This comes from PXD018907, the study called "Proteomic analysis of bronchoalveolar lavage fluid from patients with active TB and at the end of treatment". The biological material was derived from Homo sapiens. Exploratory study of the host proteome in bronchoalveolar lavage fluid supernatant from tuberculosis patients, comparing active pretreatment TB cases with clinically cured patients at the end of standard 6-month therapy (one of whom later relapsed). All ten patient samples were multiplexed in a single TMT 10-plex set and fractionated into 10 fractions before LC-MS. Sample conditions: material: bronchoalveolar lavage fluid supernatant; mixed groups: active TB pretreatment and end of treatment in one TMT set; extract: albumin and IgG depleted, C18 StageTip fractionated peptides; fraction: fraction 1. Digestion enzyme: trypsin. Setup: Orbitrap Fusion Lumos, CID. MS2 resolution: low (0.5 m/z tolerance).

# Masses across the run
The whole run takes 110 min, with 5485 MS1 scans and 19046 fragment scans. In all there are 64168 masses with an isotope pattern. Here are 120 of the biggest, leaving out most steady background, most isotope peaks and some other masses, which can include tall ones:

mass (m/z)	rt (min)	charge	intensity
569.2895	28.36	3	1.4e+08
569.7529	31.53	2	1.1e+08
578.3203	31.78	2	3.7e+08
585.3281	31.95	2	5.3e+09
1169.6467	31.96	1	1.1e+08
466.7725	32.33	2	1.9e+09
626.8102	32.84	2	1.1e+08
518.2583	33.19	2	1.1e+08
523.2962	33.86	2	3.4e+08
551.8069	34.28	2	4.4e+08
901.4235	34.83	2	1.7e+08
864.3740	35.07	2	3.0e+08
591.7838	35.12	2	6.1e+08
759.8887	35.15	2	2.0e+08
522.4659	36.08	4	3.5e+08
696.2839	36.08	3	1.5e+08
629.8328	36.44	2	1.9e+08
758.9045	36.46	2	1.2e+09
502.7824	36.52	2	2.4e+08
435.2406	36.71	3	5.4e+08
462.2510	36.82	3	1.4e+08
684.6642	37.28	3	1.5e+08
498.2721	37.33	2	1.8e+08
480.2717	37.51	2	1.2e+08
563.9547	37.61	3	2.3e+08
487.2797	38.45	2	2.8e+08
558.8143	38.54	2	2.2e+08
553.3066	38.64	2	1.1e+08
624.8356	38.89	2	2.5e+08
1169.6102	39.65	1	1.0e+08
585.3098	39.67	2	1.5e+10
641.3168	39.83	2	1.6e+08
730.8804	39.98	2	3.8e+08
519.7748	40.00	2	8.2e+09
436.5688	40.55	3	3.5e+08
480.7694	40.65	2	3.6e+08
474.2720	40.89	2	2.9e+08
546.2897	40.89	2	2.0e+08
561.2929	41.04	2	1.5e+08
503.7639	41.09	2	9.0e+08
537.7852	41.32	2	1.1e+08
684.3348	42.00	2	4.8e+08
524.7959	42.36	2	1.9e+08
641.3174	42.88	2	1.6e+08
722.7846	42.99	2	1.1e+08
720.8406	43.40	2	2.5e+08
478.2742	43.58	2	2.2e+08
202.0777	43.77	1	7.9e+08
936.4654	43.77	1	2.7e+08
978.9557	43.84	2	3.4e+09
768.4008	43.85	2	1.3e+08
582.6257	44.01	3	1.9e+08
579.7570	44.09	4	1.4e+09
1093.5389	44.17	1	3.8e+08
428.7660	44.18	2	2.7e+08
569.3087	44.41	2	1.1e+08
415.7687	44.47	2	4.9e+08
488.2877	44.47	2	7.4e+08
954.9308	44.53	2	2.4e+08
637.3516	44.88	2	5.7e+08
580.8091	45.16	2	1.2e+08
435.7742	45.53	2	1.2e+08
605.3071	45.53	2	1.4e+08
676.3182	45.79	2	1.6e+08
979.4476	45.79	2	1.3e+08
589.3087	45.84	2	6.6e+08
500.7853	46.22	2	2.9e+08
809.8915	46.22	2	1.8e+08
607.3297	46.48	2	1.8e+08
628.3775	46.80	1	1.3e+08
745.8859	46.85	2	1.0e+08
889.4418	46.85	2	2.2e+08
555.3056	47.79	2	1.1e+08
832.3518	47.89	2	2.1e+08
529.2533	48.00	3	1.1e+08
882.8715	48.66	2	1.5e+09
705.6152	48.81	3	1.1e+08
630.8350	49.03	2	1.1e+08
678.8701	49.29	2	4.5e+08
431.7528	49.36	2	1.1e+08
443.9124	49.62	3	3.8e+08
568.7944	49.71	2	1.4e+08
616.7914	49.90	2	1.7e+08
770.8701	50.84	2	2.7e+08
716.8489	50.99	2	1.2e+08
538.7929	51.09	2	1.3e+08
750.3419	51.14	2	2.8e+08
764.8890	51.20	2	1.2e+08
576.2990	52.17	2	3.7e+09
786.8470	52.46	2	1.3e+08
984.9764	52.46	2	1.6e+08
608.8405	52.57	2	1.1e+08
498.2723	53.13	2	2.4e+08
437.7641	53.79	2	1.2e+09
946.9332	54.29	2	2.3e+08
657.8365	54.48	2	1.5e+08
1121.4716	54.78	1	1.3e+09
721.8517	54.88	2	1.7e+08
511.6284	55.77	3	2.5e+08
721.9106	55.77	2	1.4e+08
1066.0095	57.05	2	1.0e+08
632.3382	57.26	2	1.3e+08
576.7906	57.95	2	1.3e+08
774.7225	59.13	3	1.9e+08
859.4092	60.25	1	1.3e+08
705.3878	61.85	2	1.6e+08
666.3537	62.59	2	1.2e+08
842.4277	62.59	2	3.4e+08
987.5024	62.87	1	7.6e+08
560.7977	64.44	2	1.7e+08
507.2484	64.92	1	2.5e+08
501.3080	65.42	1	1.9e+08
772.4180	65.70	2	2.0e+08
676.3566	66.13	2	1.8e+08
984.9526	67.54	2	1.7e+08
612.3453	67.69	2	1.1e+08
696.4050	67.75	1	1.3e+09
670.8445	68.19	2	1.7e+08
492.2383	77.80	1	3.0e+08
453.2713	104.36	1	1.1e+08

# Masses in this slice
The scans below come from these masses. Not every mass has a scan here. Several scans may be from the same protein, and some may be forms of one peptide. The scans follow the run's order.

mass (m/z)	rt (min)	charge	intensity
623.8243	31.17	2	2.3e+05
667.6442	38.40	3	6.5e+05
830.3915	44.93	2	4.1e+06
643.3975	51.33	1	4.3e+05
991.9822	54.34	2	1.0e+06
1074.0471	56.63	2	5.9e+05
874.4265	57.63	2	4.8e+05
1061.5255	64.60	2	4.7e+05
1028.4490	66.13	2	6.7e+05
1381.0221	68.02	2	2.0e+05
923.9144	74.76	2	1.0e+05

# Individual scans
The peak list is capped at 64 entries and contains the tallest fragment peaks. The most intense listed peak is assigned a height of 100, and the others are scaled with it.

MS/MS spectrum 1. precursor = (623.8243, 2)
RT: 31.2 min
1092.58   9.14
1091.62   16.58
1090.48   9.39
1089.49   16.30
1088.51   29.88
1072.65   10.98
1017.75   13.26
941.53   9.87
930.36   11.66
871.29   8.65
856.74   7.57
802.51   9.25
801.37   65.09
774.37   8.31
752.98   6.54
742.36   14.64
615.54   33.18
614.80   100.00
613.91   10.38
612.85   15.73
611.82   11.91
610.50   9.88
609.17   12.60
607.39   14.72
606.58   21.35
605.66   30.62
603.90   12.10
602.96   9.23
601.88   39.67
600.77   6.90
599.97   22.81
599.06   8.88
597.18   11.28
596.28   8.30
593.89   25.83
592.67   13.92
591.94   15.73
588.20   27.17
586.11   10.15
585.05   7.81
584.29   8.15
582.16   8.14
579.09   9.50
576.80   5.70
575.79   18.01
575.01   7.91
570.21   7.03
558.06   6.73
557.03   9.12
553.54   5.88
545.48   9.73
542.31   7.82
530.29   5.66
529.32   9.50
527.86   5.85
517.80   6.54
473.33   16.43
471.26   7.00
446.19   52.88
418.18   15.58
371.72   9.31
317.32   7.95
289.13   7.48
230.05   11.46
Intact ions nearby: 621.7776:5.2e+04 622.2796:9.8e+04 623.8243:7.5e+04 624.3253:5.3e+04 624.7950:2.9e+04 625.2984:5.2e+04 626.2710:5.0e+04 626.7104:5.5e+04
Putative peptide: (+229.16)-SEPAQQAMR
Estimated confidence: firm, 99%
Source protein: Lysosomal alpha-glucosidase (GAA, P10253)
Ion assignments:
* 801.37 = y7
* 930.36 = y8
* 446.19 = b2
* 742.36 = b5
* 941.53 = b7
* 1072.65 = b8
* 596.28 = b4-H2O
* 418.18 = a2
* 614.80 = prec-H2O^2+
* 802.51 = y7 isotope

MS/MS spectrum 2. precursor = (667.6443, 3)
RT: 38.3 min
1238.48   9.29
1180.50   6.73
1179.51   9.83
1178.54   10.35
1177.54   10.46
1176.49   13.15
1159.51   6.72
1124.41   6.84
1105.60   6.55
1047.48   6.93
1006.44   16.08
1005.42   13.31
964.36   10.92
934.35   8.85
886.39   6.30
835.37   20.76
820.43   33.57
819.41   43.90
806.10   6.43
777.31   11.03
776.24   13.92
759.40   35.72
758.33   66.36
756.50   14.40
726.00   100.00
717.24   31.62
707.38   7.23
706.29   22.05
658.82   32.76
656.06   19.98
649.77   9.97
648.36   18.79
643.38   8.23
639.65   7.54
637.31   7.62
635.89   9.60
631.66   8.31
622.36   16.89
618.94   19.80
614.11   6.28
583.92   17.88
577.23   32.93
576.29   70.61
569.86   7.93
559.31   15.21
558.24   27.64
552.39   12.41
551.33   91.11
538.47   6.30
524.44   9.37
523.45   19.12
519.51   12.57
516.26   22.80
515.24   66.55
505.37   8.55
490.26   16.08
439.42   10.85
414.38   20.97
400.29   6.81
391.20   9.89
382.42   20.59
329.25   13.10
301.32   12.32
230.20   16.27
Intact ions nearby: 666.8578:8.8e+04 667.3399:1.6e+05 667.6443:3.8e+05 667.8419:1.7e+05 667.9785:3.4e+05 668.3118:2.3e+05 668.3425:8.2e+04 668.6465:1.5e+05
Putative peptide: (+229.16)-AIHPDNC(+57.02)EESEVSER
Estimated confidence: firm, 99%
Source protein: Protein Niban 1 (NIBAN1, Q9BZQ8)
Ion assignments:
* 391.20 = y3
* 490.26 = y4
* 706.29 = y6
* 835.37 = y7
* 964.36 = y8
* 1124.41 = y9
* 1238.48 = y10
* 726.00 = y12^2+
* 414.38 = b2
* 551.33 = b3
* 382.42 = b5^2+
* 439.42 = b6^2+
* 519.51 = b7^2+
* 583.92 = b8^2+
* 756.50 = b11^2+
* 806.10 = b12^2+
* 648.36 = b4 or b9^2+
* 552.39 = b3 isotope
* 707.38 = y6 isotope

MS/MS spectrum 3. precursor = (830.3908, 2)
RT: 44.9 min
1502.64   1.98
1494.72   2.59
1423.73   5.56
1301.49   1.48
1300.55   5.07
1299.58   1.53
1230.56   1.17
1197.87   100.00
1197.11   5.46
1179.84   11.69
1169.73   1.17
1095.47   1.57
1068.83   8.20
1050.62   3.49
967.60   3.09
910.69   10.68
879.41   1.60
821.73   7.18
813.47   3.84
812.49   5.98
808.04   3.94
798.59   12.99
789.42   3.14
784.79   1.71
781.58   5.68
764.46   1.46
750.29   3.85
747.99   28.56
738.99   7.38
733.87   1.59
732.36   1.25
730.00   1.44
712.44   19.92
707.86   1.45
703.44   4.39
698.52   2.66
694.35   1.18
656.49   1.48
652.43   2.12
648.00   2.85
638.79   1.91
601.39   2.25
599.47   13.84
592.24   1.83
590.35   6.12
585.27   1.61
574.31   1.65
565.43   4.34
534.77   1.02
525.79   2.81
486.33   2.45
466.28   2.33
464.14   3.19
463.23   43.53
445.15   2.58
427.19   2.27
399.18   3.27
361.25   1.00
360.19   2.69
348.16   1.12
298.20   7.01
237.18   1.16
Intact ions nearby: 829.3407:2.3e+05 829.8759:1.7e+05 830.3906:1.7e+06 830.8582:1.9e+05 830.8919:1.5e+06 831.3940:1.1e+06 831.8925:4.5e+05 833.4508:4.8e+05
Putative peptide: (+229.16)-VHVSEEGTEPEAM(+15.99)
Estimated confidence: firm, 99%
Source protein: Gelsolin (GSN, P06396)
Ion assignments:
* 237.18 = y2
* 463.23 = y4
* 592.24 = y5
* 750.29 = y7
* 466.28 = b2
* 565.43 = b3
* 652.43 = b4
* 781.58 = b5
* 910.69 = b6
* 967.60 = b7
* 1068.83 = b8
* 1197.87 = b9
* 599.47 = b9^2+
* 648.00 = b10^2+
* 1423.73 = b11
* 712.44 = b11^2+
* 1494.72 = b12
* 747.99 = b12^2+
* 445.15 = y4-H2O
* 1050.62 = b8-H2O
* 1179.84 = b9-H2O
* 464.14 = y4 isotope

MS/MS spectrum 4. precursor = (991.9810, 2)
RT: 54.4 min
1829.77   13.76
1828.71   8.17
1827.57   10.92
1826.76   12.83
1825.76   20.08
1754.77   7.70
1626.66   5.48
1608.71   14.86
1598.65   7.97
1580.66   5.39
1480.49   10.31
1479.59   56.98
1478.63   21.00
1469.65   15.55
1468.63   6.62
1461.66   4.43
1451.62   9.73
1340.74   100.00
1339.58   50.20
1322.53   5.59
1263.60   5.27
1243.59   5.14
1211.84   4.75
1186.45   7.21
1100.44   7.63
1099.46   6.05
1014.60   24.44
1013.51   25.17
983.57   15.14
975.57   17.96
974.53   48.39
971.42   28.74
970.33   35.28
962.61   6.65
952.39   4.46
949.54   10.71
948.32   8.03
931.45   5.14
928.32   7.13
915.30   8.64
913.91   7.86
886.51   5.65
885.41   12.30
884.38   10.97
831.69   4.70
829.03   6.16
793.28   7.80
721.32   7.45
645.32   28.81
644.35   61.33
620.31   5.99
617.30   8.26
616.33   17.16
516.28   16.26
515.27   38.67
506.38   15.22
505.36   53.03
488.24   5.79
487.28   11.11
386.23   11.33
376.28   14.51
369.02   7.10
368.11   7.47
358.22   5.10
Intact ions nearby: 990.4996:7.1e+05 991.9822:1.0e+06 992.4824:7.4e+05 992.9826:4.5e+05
Putative peptide: (+229.16)-GVEEPGGDEYTDEK(+229.16)
Estimated confidence: firm, 99%
Source protein: Rho GTPase-activating protein 30 (ARHGAP30, Q7Z6I6)
Ion assignments:
* 376.28 = y1
* 505.36 = y2
* 620.31 = y3
* 721.32 = y4
* 884.38 = y5
* 1013.51 = y6
* 1339.58 = y10
* 1468.63 = y11
* 386.23 = b2
* 515.27 = b3
* 644.35 = b4
* 970.33 = b8
* 1099.46 = b9
* 1478.63 = b12
* 1322.53 = y10-NH3
* 1451.62 = y11-NH3
* 1580.66 = y12-NH3
* 368.11 = b2-H2O
* 952.39 = b8-H2O
* 1461.66 = b12-NH3
* 616.33 = a4
* 487.28 = a3 or y2-H2O
* 506.38 = y2 isotope
* 516.28 = b3 isotope
* 645.32 = b4 isotope

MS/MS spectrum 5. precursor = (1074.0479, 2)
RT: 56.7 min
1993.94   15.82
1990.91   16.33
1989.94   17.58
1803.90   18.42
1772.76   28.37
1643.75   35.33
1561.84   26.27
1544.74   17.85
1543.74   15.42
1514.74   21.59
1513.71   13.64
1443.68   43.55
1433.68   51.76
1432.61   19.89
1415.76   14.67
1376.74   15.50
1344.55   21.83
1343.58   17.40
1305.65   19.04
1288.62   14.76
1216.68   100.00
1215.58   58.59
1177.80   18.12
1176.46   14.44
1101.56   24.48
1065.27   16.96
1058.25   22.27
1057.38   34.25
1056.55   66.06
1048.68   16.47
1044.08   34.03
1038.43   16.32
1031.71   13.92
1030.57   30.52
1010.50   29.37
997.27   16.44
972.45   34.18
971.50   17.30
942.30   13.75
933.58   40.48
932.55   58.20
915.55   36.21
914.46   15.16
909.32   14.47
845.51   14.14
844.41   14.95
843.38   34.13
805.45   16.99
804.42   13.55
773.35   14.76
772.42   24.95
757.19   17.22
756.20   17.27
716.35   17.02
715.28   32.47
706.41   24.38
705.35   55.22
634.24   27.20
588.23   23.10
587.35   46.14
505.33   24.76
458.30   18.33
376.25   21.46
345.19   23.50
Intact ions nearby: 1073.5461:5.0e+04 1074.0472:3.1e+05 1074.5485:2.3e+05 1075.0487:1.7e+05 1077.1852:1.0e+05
Putative peptide: (+229.16)-DLEQGAQEDQVAEEK(+229.16)
Estimated confidence: firm, 99%
Source protein: Rho GTPase-activating protein 30 (ARHGAP30, Q7Z6I6)
Ion assignments:
* 376.25 = y1
* 505.33 = y2
* 634.24 = y3
* 705.35 = y4
* 804.42 = y5
* 932.55 = y6
* 1176.46 = y8
* 1432.61 = y11
* 345.19 = b1
* 458.30 = b2
* 587.35 = b3
* 715.28 = b4
* 772.42 = b5
* 843.38 = b6
* 971.50 = b7
* 1215.58 = b9
* 1343.58 = b10
* 1513.71 = b12
* 914.46 = y6-H2O
* 915.55 = y6-NH3
* 1030.57 = y7-NH3
* 1415.76 = y11-NH3
* 1543.74 = y12-NH3
* 1065.27 = prec-H2O^2+
* 588.23 = b3 isotope
* 706.41 = y4 isotope
* 716.35 = b4 isotope
* 773.35 = b5 isotope
* 844.41 = b6 isotope
* 933.58 = y6 isotope
* 1031.71 = y7-NH3 isotope
* 1544.74 = y12-NH3 isotope

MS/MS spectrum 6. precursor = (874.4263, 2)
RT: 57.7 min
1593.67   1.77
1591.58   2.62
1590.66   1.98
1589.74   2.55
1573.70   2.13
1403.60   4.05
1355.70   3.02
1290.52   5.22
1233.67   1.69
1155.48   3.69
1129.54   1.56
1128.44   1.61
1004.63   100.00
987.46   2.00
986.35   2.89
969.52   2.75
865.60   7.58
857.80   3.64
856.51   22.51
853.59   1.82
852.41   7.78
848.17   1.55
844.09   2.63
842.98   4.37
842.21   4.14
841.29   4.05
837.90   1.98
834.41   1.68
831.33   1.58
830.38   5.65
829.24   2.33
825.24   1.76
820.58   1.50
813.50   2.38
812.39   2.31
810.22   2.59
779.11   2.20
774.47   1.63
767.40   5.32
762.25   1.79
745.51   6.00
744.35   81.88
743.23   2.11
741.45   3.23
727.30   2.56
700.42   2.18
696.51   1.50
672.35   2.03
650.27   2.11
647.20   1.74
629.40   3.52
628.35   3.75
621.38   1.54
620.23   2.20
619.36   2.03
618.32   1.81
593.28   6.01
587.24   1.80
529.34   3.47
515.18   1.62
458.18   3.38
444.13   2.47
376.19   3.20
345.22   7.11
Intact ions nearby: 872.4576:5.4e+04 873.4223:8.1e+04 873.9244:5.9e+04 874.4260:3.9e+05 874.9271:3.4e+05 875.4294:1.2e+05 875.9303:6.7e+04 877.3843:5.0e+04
Putative peptide: (+229.16)-DIGNDPQGEAEFAR
Estimated confidence: firm, 99%
Source protein: Alpha-actinin-1 (ACTN1, P12814)
Ion assignments:
* 593.28 = y5
* 1004.63 = y9
* 1290.52 = y12
* 1403.60 = y13
* 345.22 = b1
* 458.18 = b2
* 744.35 = b5
* 841.29 = b6
* 969.52 = b7
* 1155.48 = b9
* 1355.70 = b11
* 1573.70 = b13
* 376.19 = y3-NH3
* 986.35 = y9-H2O
* 727.30 = b5-NH3
* 813.50 = a6
* 745.51 = b5 isotope

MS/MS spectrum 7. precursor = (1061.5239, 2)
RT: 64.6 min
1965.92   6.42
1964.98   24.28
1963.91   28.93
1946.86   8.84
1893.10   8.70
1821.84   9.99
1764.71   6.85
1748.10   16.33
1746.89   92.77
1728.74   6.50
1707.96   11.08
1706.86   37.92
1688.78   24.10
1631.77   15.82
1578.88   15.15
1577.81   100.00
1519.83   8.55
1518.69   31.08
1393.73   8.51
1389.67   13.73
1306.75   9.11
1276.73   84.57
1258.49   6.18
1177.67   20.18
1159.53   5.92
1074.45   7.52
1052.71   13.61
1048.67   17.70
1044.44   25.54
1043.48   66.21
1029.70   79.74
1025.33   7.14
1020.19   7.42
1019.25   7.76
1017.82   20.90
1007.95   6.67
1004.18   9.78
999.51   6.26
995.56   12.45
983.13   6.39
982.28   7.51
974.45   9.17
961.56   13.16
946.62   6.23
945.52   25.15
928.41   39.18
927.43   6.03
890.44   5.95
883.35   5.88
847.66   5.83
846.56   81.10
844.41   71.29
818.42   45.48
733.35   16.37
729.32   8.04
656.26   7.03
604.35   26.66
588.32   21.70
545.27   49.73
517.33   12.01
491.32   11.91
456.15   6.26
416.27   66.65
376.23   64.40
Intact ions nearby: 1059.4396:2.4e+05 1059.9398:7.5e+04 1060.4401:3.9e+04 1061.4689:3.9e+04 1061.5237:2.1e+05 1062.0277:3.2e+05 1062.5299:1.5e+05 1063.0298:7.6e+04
Putative peptide: (+229.16)-ADEPSSEESDLEIDK(+229.16)
Estimated confidence: firm, 99%
Source protein: Hsc70-interacting protein (ST13, P50502) (or a close relative)
Ion assignments:
* 376.23 = y1
* 491.32 = y2
* 604.35 = y3
* 733.35 = y4
* 846.56 = y5
* 961.56 = y6
* 1048.67 = y7
* 1177.67 = y8
* 1306.75 = y9
* 1393.73 = y10
* 1577.81 = y12
* 1706.86 = y13
* 1821.84 = y14
* 416.27 = b2
* 545.27 = b3
* 729.32 = b5
* 945.52 = b7
* 1074.45 = b8
* 1276.73 = b10
* 1389.67 = b11
* 1518.69 = b12
* 1631.77 = b13
* 1746.89 = b14
* 1159.53 = y8-H2O
* 1688.78 = y13-H2O
* 927.43 = b7-H2O
* 1258.49 = b10-H2O
* 1728.74 = b14-H2O
* 517.33 = a3
* 1052.71 = prec-H2O^2+
* 847.66 = y5 isotope
* 946.62 = b7 isotope
* 1519.83 = b12 isotope
* 1578.88 = y12 isotope
* 1707.96 = y13 isotope

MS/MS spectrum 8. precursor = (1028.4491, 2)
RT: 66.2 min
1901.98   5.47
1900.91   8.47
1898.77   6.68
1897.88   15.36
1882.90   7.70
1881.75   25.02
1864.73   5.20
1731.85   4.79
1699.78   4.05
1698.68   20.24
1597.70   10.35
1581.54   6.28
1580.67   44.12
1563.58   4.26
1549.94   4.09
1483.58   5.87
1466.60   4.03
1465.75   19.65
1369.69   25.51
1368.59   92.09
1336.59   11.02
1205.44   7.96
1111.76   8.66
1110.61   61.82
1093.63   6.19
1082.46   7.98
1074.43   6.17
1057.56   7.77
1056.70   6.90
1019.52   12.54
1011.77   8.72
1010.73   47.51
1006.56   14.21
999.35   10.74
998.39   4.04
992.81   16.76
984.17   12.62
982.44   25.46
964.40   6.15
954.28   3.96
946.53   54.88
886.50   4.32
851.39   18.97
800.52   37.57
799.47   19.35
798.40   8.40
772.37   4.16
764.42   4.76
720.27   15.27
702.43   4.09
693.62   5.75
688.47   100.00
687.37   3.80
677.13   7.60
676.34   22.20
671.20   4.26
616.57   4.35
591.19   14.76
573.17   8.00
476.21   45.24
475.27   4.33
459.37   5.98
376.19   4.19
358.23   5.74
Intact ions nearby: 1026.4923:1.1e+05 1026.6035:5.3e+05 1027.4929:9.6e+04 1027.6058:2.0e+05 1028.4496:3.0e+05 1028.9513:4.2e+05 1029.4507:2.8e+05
Putative peptide: (+229.16)-QTNDYMQPEEDWDR
Estimated confidence: firm, 99%
Source protein: Alpha-actinin-1 (ACTN1, P12814)
Ion assignments:
* 476.21 = y3
* 591.19 = y4
* 720.27 = y5
* 946.53 = y7
* 1074.43 = y8
* 1205.44 = y9
* 1368.59 = y10
* 1483.58 = y11
* 1597.70 = y12
* 799.47 = y12^2+
* 1698.68 = y13
* 358.23 = b1
* 459.37 = b2
* 688.47 = b4
* 851.39 = b5
* 982.44 = b6
* 1110.61 = b7
* 1336.59 = b9
* 1465.75 = b10
* 1580.67 = b11
* 1881.75 = b13
* 702.43 = y5-H2O
* 1057.56 = y8-NH3
* 671.20 = b4-NH3
* 964.40 = b6-H2O
* 1563.58 = b11-NH3
* 1864.73 = b13-NH3
* 1082.46 = a7
* 1019.52 = prec-H2O^2+
* 1111.76 = b7 isotope
* 1369.69 = y10 isotope
* 1581.54 = b11 isotope
* 1699.78 = y13 isotope
* 1882.90 = b13 isotope

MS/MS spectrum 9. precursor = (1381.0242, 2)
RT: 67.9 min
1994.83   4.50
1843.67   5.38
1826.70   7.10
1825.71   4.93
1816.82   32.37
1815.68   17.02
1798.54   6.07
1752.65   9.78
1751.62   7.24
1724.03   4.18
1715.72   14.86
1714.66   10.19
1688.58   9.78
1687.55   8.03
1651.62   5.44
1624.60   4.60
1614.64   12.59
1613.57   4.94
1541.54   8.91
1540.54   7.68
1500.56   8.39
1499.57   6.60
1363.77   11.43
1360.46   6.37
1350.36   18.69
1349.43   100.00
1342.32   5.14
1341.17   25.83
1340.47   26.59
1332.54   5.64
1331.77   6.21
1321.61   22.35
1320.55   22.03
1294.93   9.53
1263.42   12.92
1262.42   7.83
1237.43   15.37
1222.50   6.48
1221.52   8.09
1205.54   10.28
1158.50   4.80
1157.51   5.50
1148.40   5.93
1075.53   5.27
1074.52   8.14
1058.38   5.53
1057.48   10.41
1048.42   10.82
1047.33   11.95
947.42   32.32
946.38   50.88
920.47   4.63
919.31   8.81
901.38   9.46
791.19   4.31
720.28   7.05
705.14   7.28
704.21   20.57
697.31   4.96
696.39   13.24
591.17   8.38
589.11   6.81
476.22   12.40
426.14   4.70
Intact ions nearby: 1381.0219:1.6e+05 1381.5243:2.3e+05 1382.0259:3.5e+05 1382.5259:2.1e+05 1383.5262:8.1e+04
Relative to scan 8, this peptide measures about 705.15 Da heavier. Shared peaks include scan 8's y3, y4, y5, y7 and y8. Moved by the same mass: that scan's b6 to 1687.55 (b13 here), b7 to 1815.68 (b14 here).
Putative peptide: (+42.01)-MDHYDSQQTNDYM(+15.99)QPEEDWDR
Estimated confidence: firm, 99%
Source protein: Alpha-actinin-1 (ACTN1, P12814)
Ion assignments:
* 476.22 = y3
* 591.17 = y4
* 720.28 = y5
* 946.38 = y7
* 1074.52 = y8
* 1221.52 = y9
* 1499.57 = y11
* 1613.57 = y12
* 1714.66 = y13
* 1237.43 = y19^2+
* 1294.93 = y20^2+
* 426.14 = b3
* 589.11 = b4
* 704.21 = b5
* 791.19 = b6
* 919.31 = b7
* 1047.33 = b8
* 1148.40 = b9
* 1262.42 = b10
* 1540.54 = b12
* 1687.55 = b13
* 1815.68 = b14
* 1057.48 = y8-NH3
* 1825.71 = y14-NH3
* 901.38 = b7-H2O
* 1360.46 = b11-NH3
* 1798.54 = b14-NH3
* 705.14 = b5 isotope
* 920.47 = b7 isotope
* 947.42 = y7 isotope
* 1058.38 = y8-NH3 isotope
* 1075.53 = y8 isotope
* 1222.50 = y9 isotope
* 1541.54 = b12 isotope
* 1688.58 = b13 isotope

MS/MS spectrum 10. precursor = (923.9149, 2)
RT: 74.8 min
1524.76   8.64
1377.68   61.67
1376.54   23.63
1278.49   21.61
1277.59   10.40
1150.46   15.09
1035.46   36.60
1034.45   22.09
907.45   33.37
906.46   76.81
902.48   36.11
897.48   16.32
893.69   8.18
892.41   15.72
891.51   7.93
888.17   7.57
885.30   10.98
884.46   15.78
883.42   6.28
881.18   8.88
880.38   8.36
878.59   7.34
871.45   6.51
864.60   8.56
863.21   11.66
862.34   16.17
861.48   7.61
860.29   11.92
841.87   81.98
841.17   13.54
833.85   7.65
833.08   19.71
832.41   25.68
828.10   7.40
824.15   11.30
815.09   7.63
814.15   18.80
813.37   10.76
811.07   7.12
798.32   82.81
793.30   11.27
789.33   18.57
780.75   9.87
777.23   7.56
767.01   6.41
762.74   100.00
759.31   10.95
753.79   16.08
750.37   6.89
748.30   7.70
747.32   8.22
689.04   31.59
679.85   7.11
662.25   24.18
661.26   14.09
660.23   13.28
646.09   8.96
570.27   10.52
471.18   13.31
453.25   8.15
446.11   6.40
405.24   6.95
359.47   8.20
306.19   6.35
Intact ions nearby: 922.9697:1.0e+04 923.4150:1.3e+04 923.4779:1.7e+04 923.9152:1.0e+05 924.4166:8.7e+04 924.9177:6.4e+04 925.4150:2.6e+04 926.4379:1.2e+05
Putative peptide: (+229.16)-ETADTDTADQVM(+15.99)ASF
Estimated confidence: good, 90%
Source protein: Alpha-actinin-1 (ACTN1, P12814)
Ion assignments:
* 471.18 = y4
* 570.27 = y5
* 813.37 = y7
* 884.46 = y8
* 646.09 = b4
* 747.32 = b5
* 862.34 = b6
* 1034.45 = b8
* 1277.59 = b10
* 1376.54 = b11
* 306.19 = y3-H2O
* 453.25 = y4-H2O
* 885.30 = y8 isotope

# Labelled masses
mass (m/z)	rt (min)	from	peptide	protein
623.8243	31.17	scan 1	(+229.16)-SEPAQQAMR	GAA
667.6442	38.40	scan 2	(+229.16)-AIHPDNC(+57.02)EESEVSER	NIBAN1
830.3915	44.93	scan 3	(+229.16)-VHVSEEGTEPEAM(+15.99)	GSN
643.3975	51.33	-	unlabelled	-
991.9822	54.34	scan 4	(+229.16)-GVEEPGGDEYTDEK(+229.16)	ARHGAP30
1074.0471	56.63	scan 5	(+229.16)-DLEQGAQEDQVAEEK(+229.16)	ARHGAP30
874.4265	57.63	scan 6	(+229.16)-DIGNDPQGEAEFAR	ACTN1
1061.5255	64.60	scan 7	(+229.16)-ADEPSSEESDLEIDK(+229.16)	ST13 (or a close relative)
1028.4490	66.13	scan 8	(+229.16)-QTNDYMQPEEDWDR	ACTN1
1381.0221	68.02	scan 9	(+42.01)-MDHYDSQQTNDYM(+15.99)QPEEDWDR	ACTN1
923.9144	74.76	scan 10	(+229.16)-ETADTDTADQVM(+15.99)ASF	ACTN1

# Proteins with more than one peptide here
- Scans 4 and 5: 2 peptides of Rho GTPase-activating protein 30 (ARHGAP30, Q7Z6I6). These scans cover residues 733-746 and 768-782 of its 1101 residues.
- Scans 6, 8, 9 and 10: 4 peptides of Alpha-actinin-1 (ACTN1, P12814). These scans cover residues 1-21, 781-794 and 819-833 of its 892 residues.